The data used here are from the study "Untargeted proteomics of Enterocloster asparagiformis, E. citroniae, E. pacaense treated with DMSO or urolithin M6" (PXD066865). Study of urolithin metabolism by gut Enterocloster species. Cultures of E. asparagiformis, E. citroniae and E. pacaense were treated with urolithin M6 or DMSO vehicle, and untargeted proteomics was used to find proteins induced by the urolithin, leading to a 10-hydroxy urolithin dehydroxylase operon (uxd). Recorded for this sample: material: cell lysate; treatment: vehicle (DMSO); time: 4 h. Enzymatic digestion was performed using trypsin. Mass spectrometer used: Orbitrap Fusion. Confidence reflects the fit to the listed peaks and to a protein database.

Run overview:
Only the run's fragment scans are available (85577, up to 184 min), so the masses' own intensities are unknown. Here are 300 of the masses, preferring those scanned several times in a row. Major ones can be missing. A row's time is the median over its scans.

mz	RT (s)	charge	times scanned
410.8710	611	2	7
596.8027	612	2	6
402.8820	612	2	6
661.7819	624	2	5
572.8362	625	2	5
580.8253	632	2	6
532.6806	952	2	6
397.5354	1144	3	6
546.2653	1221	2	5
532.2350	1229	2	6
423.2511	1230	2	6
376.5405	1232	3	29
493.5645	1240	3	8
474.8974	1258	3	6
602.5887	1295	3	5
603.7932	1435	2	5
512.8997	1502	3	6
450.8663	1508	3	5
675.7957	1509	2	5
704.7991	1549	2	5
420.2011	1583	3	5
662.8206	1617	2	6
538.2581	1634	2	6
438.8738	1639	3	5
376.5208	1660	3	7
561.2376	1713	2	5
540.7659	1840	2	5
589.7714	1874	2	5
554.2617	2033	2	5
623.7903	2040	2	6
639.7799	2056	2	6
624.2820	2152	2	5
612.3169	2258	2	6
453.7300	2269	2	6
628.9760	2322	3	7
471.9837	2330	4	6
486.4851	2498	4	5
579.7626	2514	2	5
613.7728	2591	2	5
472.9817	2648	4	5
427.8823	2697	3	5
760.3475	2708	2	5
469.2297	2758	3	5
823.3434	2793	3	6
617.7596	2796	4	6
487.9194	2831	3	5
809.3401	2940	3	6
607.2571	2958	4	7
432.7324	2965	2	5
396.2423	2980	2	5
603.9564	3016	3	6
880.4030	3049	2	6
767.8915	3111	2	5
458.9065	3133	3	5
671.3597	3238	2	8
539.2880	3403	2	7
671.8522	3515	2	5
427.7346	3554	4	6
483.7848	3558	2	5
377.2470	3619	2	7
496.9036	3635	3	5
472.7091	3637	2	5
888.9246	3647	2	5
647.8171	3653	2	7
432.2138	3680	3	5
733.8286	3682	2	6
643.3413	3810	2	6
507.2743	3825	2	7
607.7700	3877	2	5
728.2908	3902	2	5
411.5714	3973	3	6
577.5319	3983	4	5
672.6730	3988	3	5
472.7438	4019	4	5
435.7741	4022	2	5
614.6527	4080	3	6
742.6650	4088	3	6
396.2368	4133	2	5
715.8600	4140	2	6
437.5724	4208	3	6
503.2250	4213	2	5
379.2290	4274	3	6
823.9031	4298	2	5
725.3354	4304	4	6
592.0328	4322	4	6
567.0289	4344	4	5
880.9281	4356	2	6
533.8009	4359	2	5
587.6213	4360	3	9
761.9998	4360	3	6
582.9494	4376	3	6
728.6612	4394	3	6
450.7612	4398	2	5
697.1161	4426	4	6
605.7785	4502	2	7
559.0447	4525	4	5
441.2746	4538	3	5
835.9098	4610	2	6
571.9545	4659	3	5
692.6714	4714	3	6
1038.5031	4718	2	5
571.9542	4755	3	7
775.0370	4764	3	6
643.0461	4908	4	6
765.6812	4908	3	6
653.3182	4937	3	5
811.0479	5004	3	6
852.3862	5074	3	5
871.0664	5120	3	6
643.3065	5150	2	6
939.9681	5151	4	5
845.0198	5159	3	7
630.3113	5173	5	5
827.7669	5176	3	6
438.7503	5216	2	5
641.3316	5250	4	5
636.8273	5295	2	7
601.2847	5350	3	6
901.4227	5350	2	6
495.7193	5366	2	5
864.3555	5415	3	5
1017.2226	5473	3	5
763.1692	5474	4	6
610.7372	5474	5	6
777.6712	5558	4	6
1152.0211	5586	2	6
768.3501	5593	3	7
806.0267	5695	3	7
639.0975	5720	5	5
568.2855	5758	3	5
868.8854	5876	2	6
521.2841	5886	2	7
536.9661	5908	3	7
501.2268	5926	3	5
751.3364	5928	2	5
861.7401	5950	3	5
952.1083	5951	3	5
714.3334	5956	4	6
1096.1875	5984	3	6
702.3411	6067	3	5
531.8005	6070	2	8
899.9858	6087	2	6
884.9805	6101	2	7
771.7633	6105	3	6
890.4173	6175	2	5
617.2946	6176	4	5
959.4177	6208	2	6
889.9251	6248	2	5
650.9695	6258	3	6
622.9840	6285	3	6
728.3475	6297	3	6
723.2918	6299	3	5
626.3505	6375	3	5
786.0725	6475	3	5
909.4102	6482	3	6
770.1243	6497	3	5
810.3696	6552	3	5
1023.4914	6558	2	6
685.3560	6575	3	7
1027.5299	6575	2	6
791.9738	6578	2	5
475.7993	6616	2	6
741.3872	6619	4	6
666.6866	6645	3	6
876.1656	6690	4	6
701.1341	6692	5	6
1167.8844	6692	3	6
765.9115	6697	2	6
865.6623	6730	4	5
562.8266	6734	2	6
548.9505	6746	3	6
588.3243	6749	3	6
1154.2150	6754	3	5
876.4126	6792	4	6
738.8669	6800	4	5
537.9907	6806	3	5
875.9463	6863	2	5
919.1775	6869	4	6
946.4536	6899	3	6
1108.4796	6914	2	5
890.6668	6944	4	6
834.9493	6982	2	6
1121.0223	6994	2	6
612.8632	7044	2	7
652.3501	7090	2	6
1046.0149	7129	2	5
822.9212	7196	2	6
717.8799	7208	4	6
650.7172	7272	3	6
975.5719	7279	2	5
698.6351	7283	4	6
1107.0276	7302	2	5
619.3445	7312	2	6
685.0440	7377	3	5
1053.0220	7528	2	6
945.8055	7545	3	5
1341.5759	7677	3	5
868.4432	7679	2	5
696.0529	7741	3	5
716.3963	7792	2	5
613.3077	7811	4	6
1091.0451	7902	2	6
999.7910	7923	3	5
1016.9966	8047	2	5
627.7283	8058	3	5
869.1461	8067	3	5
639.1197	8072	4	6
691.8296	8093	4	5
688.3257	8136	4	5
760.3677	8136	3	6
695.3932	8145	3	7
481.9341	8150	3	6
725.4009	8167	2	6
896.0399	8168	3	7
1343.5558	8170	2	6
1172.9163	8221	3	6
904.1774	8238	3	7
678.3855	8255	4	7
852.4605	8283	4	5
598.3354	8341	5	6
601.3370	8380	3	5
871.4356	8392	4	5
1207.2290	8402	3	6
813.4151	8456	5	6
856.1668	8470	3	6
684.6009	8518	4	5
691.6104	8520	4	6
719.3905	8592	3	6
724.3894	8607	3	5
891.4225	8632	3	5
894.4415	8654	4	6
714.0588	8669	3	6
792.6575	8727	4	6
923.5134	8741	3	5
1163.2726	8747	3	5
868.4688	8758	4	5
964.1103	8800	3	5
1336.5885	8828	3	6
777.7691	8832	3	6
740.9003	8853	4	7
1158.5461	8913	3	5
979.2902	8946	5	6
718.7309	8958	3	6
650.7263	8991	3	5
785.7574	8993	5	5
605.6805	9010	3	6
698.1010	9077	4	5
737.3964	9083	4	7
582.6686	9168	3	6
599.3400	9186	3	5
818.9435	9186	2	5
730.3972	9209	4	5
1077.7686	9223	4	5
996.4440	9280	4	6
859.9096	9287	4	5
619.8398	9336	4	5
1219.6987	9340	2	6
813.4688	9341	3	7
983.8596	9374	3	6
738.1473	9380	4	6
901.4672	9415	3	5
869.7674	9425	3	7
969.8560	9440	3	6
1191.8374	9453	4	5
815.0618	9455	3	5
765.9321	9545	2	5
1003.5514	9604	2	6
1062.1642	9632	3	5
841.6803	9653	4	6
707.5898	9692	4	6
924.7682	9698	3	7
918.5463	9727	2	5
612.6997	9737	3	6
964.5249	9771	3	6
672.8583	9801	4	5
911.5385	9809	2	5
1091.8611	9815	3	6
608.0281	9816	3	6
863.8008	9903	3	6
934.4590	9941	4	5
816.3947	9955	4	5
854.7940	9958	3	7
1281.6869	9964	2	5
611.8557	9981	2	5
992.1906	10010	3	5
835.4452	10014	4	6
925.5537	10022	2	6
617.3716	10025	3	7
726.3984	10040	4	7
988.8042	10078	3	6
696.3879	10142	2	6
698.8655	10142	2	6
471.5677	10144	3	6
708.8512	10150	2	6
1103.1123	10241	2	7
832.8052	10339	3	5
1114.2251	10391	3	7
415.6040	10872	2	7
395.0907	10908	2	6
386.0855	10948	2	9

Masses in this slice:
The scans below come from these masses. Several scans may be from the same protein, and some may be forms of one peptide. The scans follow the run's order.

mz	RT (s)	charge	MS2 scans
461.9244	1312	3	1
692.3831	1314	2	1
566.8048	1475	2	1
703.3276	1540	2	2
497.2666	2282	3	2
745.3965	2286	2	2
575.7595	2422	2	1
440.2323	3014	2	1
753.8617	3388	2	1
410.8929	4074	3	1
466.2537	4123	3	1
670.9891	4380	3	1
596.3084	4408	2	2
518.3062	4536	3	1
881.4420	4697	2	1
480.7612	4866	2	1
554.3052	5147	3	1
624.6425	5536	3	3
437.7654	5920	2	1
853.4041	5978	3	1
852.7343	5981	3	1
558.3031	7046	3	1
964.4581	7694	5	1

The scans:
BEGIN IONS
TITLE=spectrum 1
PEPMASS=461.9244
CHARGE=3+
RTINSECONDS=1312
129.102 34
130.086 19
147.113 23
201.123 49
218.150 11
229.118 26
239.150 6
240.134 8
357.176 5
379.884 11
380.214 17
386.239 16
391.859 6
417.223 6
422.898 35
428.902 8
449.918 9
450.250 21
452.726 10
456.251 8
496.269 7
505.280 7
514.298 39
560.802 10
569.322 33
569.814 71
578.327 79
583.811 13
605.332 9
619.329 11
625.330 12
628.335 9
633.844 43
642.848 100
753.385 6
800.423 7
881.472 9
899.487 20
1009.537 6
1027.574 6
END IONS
Fragment ions:
* 642.848 = y11^2
* 578.327 = y10^2
* 569.814 = y10-NH3^2
* 201.123 = a2
* 633.844 = y11-H2O^2
* 514.298 = y9^2
* 129.102 = y1-H2O
* 569.322 = y10-H2O^2
* 229.118 = b2
* 147.113 = y1
* 450.250 = y8^2
* 899.487 = y8
* 130.086 = y1-NH3
* 386.239 = y4
* 583.811 = b10^2
* 218.150 = y2
* 619.329 = b11^2
* 456.251 = prec-NH3^3
* 240.134 = PAA internal
* 428.902 = y11^3
* 800.423 = y7
* 357.176 = b3
First choice: VEQKVEREPAAK (prob. 99%)

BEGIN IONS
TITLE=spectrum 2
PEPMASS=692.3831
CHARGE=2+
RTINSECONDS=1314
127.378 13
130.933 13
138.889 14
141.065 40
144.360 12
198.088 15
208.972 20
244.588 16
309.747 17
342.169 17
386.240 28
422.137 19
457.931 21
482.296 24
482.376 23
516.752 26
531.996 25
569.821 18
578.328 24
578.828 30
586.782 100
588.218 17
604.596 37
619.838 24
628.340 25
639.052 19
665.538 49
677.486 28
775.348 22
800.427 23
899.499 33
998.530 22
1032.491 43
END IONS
The same neutral mass as scan 1, in a different charge state and at about the same time. Recurring here: that scan's y4, y7, y8 and y10^2.
Fragment ions:
* 899.499 = y8
* 578.828 = y10^2 iso1
* 386.240 = y4
* 578.328 = y10^2
* 800.427 = y7
* 998.530 = b8
First choice: VEQKVEREPAAK (prob. 90%)

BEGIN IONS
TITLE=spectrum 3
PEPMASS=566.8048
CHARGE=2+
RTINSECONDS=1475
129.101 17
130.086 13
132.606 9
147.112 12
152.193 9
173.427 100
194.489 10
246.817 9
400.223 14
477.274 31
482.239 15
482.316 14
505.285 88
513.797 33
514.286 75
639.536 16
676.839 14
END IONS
Fragment ions: nothing assigned
First choice: none found

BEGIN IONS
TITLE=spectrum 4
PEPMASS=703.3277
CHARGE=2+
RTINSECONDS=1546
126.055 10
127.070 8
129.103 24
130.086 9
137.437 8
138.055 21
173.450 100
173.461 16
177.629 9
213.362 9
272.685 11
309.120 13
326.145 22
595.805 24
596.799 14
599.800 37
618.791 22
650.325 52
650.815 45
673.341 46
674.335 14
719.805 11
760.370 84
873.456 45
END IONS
Fragment ions: nothing assigned
First choice: unassigned

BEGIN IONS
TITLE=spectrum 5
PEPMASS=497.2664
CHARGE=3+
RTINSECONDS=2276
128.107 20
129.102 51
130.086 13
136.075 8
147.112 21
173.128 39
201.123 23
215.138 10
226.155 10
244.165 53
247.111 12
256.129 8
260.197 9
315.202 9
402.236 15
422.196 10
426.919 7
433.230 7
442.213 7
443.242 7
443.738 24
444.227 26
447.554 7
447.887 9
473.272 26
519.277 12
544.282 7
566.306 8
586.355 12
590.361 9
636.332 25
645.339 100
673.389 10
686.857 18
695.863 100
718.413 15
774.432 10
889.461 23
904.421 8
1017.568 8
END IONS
Fragment ions:
* 645.339 = y13^2
* 695.863 = y14^2
* 244.165 = y2
* 129.102 = y1-H2O
* 173.128 = a2
* 473.272 = y5
* 636.332 = y13-H2O^2
* 889.461 = y9
* 201.123 = b2
* 147.112 = y1
* 686.857 = y14-H2O^2
* 402.236 = y4
* 130.086 = y1-NH3
* 586.355 = y6
* 673.389 = y7
* 774.432 = y8
* 226.155 = y2-H2O
* 315.202 = y3
* 566.306 = y11^2
* 1017.568 = y10
* 256.129 = SAP internal
First choice: VTGTNKDTSLASAPK (prob. 99%)

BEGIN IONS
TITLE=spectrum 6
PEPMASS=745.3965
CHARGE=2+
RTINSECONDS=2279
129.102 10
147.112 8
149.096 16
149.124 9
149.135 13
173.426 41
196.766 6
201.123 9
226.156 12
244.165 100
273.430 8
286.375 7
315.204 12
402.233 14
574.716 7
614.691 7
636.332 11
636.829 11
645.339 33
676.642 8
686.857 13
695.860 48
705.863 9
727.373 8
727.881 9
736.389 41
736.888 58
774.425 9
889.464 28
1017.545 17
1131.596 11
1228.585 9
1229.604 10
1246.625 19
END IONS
Same neutral mass as scan 5, at another charge and at about the same time. Recurring here: that scan's y2, y3, y4, y8, y9, y10, y13^2 and y14^2.
Fragment ions:
* 244.165 = y2
* 736.888 = prec-NH3^2
* 695.860 = y14^2
* 736.389 = prec-H2O^2
* 645.339 = y13^2
* 889.464 = y9
* 1246.625 = b13
* 1017.545 = y10
* 402.233 = y4
* 686.857 = y14-H2O^2
* 226.156 = y2-H2O
* 315.204 = y3
* 1131.596 = y11
* 636.829 = y13-NH3^2
* 636.332 = y13-H2O^2
* 129.102 = y1-H2O
* 1229.604 = b13-NH3
* 201.123 = b2
* 774.425 = y8
* 147.112 = y1
First choice: VTGTNKDTSLASAPK (prob. 99%)

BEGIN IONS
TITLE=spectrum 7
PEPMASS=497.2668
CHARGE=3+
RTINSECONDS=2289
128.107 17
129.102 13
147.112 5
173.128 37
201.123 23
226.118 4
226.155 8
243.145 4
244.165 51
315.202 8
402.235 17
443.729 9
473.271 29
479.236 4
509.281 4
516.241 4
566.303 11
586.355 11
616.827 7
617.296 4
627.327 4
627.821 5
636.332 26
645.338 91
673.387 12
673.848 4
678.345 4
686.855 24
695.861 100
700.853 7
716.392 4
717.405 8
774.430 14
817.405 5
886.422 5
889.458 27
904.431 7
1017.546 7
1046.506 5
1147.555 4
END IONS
The same neutral mass as scan 6, at another charge and at about the same time. The peaks in common include scan 6's y1, y2, y3, y4, y8, y9, y13^2 and y14^2.
Fragment ions:
* 695.861 = y14^2
* 645.338 = y13^2
* 244.165 = y2
* 173.128 = a2
* 473.271 = y5
* 889.458 = y9
* 636.332 = y13-H2O^2
* 686.855 = y14-H2O^2
* 201.123 = b2
* 402.235 = y4
* 774.430 = y8
* 129.102 = y1-H2O
* 673.387 = y7
* 586.355 = y6
* 566.303 = y11^2
* 226.155 = y2-H2O
* 315.202 = y3
* 904.431 = b9
* 616.827 = y12^2
* 886.422 = b9-H2O
* 817.405 = b8
* 147.112 = y1
* 243.145 = NK internal
* 509.281 = y10^2
First choice: VTGTNKDTSLASAPK (prob. 99%)

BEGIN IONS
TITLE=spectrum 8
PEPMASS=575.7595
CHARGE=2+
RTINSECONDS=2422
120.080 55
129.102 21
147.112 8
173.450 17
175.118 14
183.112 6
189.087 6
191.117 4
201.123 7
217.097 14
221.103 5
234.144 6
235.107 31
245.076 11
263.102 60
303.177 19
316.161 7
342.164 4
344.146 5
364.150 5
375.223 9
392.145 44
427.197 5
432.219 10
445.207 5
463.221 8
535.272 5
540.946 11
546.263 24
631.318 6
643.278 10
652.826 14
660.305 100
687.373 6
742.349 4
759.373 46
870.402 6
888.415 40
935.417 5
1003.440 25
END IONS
Fragment ions:
* 660.305 = y5
* 263.102 = b2
* 120.080 = Imm-F
* 759.373 = y6
* 392.145 = b3
* 888.415 = y7
* 235.107 = a2
* 1003.440 = y8
* 546.263 = y4
* 303.177 = y2
* 175.118 = y1
* 245.076 = DE internal
* 643.278 = y5-NH3
* 432.219 = y3
* 870.402 = y7-H2O
* 344.146 = DEV internal
* 364.150 = a3
* 742.349 = y6-NH3
First choice: FDEVNNEQR (prob. 99%)

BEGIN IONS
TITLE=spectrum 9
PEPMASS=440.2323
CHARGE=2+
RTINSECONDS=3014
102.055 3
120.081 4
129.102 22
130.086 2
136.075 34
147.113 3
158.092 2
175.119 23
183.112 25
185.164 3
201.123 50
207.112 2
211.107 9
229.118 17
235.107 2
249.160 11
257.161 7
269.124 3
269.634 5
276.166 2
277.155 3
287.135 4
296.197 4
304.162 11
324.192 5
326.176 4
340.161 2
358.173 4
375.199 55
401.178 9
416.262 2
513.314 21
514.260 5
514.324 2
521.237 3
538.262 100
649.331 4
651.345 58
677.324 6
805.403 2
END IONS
Fragment ions:
* 538.262 = y4
* 651.345 = y5
* 375.199 = y3
* 201.123 = a2
* 136.075 = Imm-Y
* 175.119 = y1
* 229.118 = b2
* 249.160 = IY-CO internal
* 304.162 = y2
* 211.107 = b2-H2O
* 324.192 = b3-H2O
* 269.634 = y4^2
* 358.173 = y3-NH3
* 326.176 = y5^2
* 287.135 = y2-NH3
* 102.055 = a1
* 521.237 = y4-NH3
* 277.155 = IY internal
* 207.112 = YA-CO internal
* 158.092 = y1-NH3
* 235.107 = YA internal
First choice: EVIYAER (prob. 98%)
Probable second peptide in the scan: REDIYKPQLR, charge 3, m/z 439.91; its peaks: b3 401.178, y3 416.262, y4 513.314, b4 514.260, b5 677.324

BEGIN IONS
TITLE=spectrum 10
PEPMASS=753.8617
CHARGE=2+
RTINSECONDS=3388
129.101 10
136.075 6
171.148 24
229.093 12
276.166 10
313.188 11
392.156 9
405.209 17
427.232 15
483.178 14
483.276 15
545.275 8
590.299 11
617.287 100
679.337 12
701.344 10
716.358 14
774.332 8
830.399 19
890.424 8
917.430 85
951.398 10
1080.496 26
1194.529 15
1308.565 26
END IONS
Fragment ions:
* 617.287 = y5
* 917.430 = y8
* 1080.496 = y9
* 1308.565 = y11
* 171.148 = a2
* 830.399 = y7
* 405.209 = y3
* 1194.529 = y10
* 427.232 = b4
* 716.358 = y6
* 229.093 = NN internal
* 313.188 = b3
* 590.299 = b5
* 276.166 = y2
* 392.156 = NNY internal
* 774.332 = b7-NH3
* 890.424 = b8
* 136.075 = Imm-Y
First choice: VVNNYSNVPDETR (prob. 99%)

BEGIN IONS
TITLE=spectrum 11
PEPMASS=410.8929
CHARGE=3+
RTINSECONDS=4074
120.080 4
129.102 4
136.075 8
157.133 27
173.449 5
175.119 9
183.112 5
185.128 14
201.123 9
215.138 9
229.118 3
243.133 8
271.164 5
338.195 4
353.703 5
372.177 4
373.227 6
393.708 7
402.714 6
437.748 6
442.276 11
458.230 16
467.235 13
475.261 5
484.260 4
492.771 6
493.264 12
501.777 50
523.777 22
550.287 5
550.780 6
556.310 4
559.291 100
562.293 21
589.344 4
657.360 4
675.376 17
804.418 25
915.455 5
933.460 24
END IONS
Fragment ions:
* 559.291 = y9^2
* 501.777 = y8^2
* 493.264 = y8-NH3^2
* 442.276 = y4
* 175.119 = y1
* 201.123 = a2
* 373.227 = y6^2
* 437.748 = y7^2
* 492.771 = y8-H2O^2
* 550.780 = y9-NH3^2
* 550.287 = y9-H2O^2
* 120.080 = Imm-F
* 589.344 = y5
* 229.118 = b2
First choice: LDQERFPGIR (prob. 99%)

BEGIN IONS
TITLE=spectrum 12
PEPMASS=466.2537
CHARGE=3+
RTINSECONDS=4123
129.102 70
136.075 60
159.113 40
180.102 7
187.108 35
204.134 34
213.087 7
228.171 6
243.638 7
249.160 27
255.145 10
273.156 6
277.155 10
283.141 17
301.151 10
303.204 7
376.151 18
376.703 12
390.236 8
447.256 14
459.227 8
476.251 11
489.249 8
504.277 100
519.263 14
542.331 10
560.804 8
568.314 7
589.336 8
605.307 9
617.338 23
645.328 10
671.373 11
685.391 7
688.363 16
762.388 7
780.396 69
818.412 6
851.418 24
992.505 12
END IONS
Fragment ions:
* 504.277 = y6
* 780.396 = b6
* 136.075 = Imm-Y
* 187.108 = y2-NH3
* 204.134 = y2
* 249.160 = a2
* 376.151 = PDY internal
* 447.256 = y5
* 992.505 = y10
* 301.151 = GGSV internal
* 277.155 = b2
* 390.236 = y4
* 560.804 = y11^2
* 303.204 = y3
* 243.638 = y6-H2O^2
* 213.087 = PD internal
* 762.388 = b6-H2O
* 228.171 = VK internal
First choice: YLKPDYLGGSVKG (prob. 99%)

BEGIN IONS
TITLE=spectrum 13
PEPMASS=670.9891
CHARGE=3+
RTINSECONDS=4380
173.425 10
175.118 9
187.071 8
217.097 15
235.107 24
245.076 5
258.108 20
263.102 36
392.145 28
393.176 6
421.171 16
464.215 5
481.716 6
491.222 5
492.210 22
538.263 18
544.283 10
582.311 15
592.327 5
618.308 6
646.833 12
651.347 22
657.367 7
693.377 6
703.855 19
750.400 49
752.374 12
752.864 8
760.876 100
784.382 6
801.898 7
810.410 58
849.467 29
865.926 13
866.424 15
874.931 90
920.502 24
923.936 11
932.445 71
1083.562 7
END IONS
Relative to scan 8, this peptide measures about 860.44 Da heavier. The peaks in common include scan 8's b2, b3 and y1.
Fragment ions:
* 760.876 = y12^2
* 874.931 = y14^2
* 932.445 = y15^2
* 810.410 = y13^2
* 263.102 = b2
* 392.145 = b3
* 235.107 = a2
* 651.347 = y5
* 258.108 = EQ internal
* 703.855 = y11^2
* 538.263 = y4
* 582.311 = y9^2
* 866.424 = y14-NH3^2
* 865.926 = y14-H2O^2
* 646.833 = y10^2
* 923.936 = y15-NH3^2
* 175.118 = y1
* 801.898 = y13-NH3^2
* 245.076 = DE internal
First choice: FDEVNNEQREVIYAER (prob. 99%)

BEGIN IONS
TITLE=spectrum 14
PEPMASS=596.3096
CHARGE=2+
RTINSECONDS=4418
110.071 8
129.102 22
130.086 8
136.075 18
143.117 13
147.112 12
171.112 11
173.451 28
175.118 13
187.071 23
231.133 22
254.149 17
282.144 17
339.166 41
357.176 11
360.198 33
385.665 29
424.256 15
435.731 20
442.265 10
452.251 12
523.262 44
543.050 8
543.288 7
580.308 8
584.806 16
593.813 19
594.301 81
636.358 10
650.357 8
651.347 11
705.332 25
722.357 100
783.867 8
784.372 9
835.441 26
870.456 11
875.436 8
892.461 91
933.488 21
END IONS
Fragment ions:
* 722.357 = y6
* 892.461 = y8
* 594.301 = y5
* 523.262 = y4
* 339.166 = b4-H2O
* 360.198 = y3
* 835.441 = y7
* 705.332 = y6-NH3
* 187.071 = b2
* 136.075 = Imm-Y
* 282.144 = b3-H2O
* 143.117 = GI-CO internal
* 175.118 = y1
* 452.251 = b5-H2O
* 357.176 = b4
* 651.347 = b7-H2O
* 171.112 = GI internal
* 875.436 = y8-NH3
* 580.308 = b6-H2O
First choice: EGIGLQAYGQR (prob. 99%)

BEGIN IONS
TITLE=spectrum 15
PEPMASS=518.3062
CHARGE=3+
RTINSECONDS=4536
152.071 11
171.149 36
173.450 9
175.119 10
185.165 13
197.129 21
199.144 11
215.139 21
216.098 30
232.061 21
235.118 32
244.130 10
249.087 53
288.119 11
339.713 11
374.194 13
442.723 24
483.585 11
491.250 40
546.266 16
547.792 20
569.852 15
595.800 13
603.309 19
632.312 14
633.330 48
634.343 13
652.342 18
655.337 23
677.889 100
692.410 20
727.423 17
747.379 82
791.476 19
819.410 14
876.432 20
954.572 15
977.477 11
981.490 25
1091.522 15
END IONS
Fragment ions:
* 677.889 = y12^2
* 171.149 = a2
* 727.423 = y13^2
* 569.852 = y10^2
* 954.572 = y8
* 288.119 = SEA internal
* 199.144 = b2
First choice: VVSEAIALRPQIEK (prob. 90%)

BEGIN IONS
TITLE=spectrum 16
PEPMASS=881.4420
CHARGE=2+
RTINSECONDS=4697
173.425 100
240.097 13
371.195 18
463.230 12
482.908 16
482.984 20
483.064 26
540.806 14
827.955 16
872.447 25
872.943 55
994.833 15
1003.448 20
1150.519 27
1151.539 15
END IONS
Fragment ions:
* 872.943 = prec-NH3^2
* 1150.519 = y9
* 872.447 = prec-H2O^2
* 1003.448 = y8
* 371.195 = b3
* 240.097 = b2-H2O
First choice: EQLLKFDEVNNEQR (prob. 60%); or something unlisted (prob. 40%)

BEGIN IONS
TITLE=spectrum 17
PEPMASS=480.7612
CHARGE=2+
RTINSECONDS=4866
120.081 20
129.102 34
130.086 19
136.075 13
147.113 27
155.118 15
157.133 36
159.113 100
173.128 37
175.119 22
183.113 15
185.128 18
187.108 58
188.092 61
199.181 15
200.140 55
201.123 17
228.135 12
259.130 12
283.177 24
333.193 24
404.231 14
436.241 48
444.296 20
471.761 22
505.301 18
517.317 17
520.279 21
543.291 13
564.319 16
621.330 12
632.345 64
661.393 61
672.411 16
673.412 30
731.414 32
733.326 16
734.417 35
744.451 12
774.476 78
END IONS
Fragment ions:
* 632.345 = y5
* 436.241 = y8-H2O^2
* 129.102 = y1-H2O
* 731.414 = y6
* 147.113 = y1
* 333.193 = y2
* 471.761 = prec-H2O^2
* 130.086 = y1-NH3
* 517.317 = y4
* 404.231 = y3
First choice: AGTVDLAWK (prob. 99%)

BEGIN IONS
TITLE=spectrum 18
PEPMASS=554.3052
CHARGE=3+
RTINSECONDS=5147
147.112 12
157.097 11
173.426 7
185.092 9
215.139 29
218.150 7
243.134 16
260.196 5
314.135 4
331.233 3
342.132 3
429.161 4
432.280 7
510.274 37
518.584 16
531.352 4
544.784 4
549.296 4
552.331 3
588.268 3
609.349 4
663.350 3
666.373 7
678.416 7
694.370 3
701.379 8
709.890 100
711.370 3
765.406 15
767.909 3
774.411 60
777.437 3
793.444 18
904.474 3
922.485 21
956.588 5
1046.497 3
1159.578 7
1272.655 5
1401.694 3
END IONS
Fragment ions:
* 709.890 = y12^2
* 774.411 = y13^2
* 215.139 = a2
* 243.134 = b2
* 765.406 = y13-H2O^2
* 147.112 = y1
* 701.379 = y12-NH3^2
* 666.373 = y11^2
* 956.588 = y8
* 260.196 = y2
* 609.349 = y10^2
* 552.331 = y9^2
First choice: IESNNFGIREQLLK (prob. 99%)

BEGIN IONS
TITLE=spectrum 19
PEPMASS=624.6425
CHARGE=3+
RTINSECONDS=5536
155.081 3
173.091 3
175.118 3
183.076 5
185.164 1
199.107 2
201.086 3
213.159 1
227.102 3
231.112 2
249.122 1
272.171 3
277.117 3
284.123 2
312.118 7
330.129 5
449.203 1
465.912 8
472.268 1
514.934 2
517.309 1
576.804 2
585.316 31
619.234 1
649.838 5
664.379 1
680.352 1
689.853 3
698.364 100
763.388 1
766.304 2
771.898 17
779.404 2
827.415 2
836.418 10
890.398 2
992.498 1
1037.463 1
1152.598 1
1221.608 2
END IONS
Fragment ions:
* 698.364 = y11^2
* 585.316 = y9^2
* 771.898 = y12^2
* 836.418 = y13^2
* 312.118 = b3-H2O
* 330.129 = b3
* 649.838 = y10^2
* 183.076 = b2-H2O
* 201.086 = b2
* 173.091 = a2
* 227.102 = PE internal
* 175.118 = y1
* 277.117 = EF internal
* 689.853 = y11-NH3^2
* 199.107 = PE-CO internal
* 514.934 = y12^3
* 827.415 = y13-H2O^2
* 576.804 = y9-NH3^2
* 472.268 = y7^2
* 1152.598 = y9-NH3
* 249.122 = EF-CO internal
* 763.388 = y12-NH3^2
First choice: EAEFPEPEQIREIER (prob. 99%)

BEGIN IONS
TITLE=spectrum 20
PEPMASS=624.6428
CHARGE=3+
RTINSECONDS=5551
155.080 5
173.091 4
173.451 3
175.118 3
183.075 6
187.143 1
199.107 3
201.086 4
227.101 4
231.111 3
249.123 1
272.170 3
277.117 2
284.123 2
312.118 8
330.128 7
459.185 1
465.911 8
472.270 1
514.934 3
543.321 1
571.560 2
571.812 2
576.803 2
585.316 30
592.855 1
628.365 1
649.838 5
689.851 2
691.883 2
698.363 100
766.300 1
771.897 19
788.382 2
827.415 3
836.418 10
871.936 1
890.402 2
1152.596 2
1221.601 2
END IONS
The same precursor as scan 19 and at about the same time. The peaks in common include scan 19's y1, y7^2, y9^2, y10^2, y11^2, y12^2, y12^3 and y13^2.
Fragment ions:
* 698.363 = y11^2
* 585.316 = y9^2
* 771.897 = y12^2
* 836.418 = y13^2
* 312.118 = b3-H2O
* 330.128 = b3
* 183.075 = b2-H2O
* 649.838 = y10^2
* 173.091 = a2
* 227.101 = PE internal
* 201.086 = b2
* 175.118 = y1
* 514.934 = y12^3
* 827.415 = y13-H2O^2
* 199.107 = PE-CO internal
* 277.117 = EF internal
* 689.851 = y11-NH3^2
* 576.803 = y9-NH3^2
* 1152.596 = y9-NH3
* 871.936 = y14^2
* 249.123 = EF-CO internal
* 459.185 = b4-H2O
* 472.270 = y7^2
First choice: EAEFPEPEQIREIER (prob. 99%)

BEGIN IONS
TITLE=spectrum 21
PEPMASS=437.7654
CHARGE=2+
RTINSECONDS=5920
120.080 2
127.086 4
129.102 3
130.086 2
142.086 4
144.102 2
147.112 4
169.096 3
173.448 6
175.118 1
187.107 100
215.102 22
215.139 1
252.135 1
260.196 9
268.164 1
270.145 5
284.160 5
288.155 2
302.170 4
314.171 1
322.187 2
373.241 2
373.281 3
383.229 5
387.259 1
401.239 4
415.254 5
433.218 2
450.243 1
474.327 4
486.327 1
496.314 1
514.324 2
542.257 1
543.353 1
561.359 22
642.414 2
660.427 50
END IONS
Fragment ions:
* 187.107 = a2
* 660.427 = y6
* 215.102 = b2
* 561.359 = y5
* 260.196 = y2
* 284.160 = STL-H2O internal
* 270.145 = VST-H2O internal
* 415.254 = STLL internal
* 147.112 = y1
* 401.239 = VSTL internal
* 474.327 = y4
* 302.170 = STL internal
* 129.102 = y1-H2O
* 373.281 = y3
* 642.414 = y6-H2O
* 288.155 = VST internal
* 130.086 = y1-NH3
* 314.171 = b3
* 215.139 = TL internal
* 543.353 = y5-H2O
First choice: DVVSTLLK (prob. 99%)

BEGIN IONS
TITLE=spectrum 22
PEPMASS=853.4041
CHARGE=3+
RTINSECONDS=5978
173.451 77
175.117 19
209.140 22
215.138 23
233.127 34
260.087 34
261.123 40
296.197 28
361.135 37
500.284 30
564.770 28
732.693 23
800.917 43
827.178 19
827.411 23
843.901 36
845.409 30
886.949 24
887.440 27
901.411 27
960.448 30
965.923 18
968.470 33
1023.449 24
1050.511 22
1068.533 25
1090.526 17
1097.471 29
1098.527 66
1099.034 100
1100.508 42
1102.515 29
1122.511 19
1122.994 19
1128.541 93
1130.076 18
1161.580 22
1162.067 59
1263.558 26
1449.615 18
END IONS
Fragment ions:
* 1099.034 = y19^2 iso1
* 1128.541 = y10
* 1098.527 = y19^2
* 361.135 = b4
* 260.087 = b3
* 968.470 = y17^2
* 500.284 = y4
* 960.448 = y8
* 845.409 = y7
* 564.770 = y10^2
* 886.949 = y16^2
* 827.411 = y7-H2O
* 175.117 = y1
First choice: SGDTPYYTNSTKLPADC[+58.0055]ALPLDR at M+2 (prob. 90%)

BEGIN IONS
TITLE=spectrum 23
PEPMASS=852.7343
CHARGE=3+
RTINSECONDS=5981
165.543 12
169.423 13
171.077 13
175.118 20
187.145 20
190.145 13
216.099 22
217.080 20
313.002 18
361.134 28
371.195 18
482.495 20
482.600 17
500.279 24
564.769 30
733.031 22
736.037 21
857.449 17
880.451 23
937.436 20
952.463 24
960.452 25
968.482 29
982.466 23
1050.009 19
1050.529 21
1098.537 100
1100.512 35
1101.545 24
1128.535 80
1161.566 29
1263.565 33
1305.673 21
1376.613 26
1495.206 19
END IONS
Fragment ions:
* 1098.537 = y19^2
* 1128.535 = y10
* 564.769 = y10^2
* 968.482 = y17^2
* 361.134 = b4
* 960.452 = y8
* 500.279 = y4
* 175.118 = y1
* 1050.009 = y18^2
First choice: SGDTPYYTNSTKLPADC[+58.0055]ALPLDR (prob. 90%)

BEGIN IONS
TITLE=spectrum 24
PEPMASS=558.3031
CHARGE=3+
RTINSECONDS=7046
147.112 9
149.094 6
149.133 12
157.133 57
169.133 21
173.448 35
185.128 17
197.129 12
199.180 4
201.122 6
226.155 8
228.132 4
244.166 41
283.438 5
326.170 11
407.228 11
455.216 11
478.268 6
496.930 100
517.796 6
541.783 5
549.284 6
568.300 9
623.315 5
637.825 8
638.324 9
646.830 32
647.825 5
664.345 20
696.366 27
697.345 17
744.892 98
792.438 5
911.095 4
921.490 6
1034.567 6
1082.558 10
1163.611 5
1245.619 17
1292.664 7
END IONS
Fragment ions:
* 496.930 = y12^3
* 744.892 = y12^2
* 157.133 = a2
* 244.166 = y2
* 646.830 = y10^2
* 696.366 = y11^2
* 169.133 = PV-CO internal
* 664.345 = y5
* 185.128 = b2
* 697.345 = PVEELE internal
* 197.129 = PV internal
* 455.216 = PVEE internal
* 326.170 = PVE internal
* 407.228 = y3
* 147.112 = y1
* 638.324 = y10-NH3^2
* 568.300 = PVEEL internal
* 637.825 = y10-H2O^2
* 226.155 = y2-H2O
* 1292.664 = y10
* 478.268 = y4
* 549.284 = KWAY internal
* 921.490 = y7
* 1034.567 = y8
* 517.796 = y8^2
* 1163.611 = y9
* 792.438 = y6
First choice: ALPVEELEKWAYPK (prob. 99%)

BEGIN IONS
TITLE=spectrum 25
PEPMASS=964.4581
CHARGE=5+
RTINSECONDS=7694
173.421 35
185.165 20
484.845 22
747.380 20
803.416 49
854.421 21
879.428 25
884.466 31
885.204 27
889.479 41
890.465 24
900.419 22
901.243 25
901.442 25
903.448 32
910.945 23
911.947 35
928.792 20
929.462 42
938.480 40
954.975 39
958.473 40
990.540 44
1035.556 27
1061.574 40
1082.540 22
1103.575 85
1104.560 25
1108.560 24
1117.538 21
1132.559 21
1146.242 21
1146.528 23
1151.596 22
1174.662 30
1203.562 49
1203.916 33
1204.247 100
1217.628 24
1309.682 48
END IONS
Fragment ions: nothing assigned
First choice: unidentified

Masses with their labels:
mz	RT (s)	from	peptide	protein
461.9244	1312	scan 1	VEQKVEREPAAK	secA
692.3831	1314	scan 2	VEQKVEREPAAK	secA
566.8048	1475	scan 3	unlabelled	-
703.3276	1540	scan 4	unlabelled	-
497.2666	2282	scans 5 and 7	VTGTNKDTSLASAPK	secA
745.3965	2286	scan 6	VTGTNKDTSLASAPK	secA
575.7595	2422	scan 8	FDEVNNEQR	secA
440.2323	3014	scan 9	EVIYAER	secA
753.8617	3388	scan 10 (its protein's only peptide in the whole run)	VVNNYSNVPDETR	LacI family DNA-binding transcriptional regulator (A0AA41FAN7) (rests on one peptide)
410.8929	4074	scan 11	LDQERFPGIR	Uncharacterized protein (C0D9R8)
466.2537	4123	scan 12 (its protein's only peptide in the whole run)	YLKPDYLGGSVKG	ABC transporter, permease protein (C0CX72) (rests on one peptide)
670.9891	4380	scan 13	FDEVNNEQREVIYAER	secA
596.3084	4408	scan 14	EGIGLQAYGQR	secA
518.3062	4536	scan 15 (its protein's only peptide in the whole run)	VVSEAIALRPQIEK	SIS domain-containing protein (A0ABV1D3F3) (rests on one peptide)
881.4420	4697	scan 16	EQLLKFDEVNNEQR (uncertain)	secA, if the peptide is right
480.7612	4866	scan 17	AGTVDLAWK	Class II aldolase/adducin family protein (A0AA41FJT5)
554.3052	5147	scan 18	IESNNFGIREQLLK	secA
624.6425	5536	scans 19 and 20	EAEFPEPEQIREIER	secA
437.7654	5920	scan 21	DVVSTLLK	Uncharacterized protein (C0D9R8)
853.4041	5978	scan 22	SGDTPYYTNSTKLPADC[+58.0055]ALPLDR at M+2	Uncharacterized protein (C0D9R8)
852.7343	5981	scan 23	SGDTPYYTNSTKLPADC[+58.0055]ALPLDR	Uncharacterized protein (C0D9R8)
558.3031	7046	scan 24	ALPVEELEKWAYPK	Class II aldolase/adducin family protein (A0AA41FJT5)
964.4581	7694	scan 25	unlabelled	-

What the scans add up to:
- Scans 1, 2, 5, 6, 7, 8, 9, 13, 14, 18, 19 and 20: 8 peptides of Protein translocase subunit SecA (secA, A0ABV1DBN3, Enterocloster hominis). These scans cover residues 605-634, 721-735, 758-768 and 802-828 of its 857 residues. Scan 16 may belong here too.
- Scans 11, 21, 22 and 23: 3 peptides of Uncharacterized protein (CLOSTASPAR_06018, C0D9R8, [Clostridium] asparagiforme). These scans cover residues 37-44, 132-141 and 146-168 of its 277 residues.
- Scans 17 and 24: 2 peptides of Class II aldolase/adducin family protein (GPL26_24935, A0AA41FJT5, Enterocloster citroniae). These scans cover residues 136-144 and 200-213 of its 217 residues.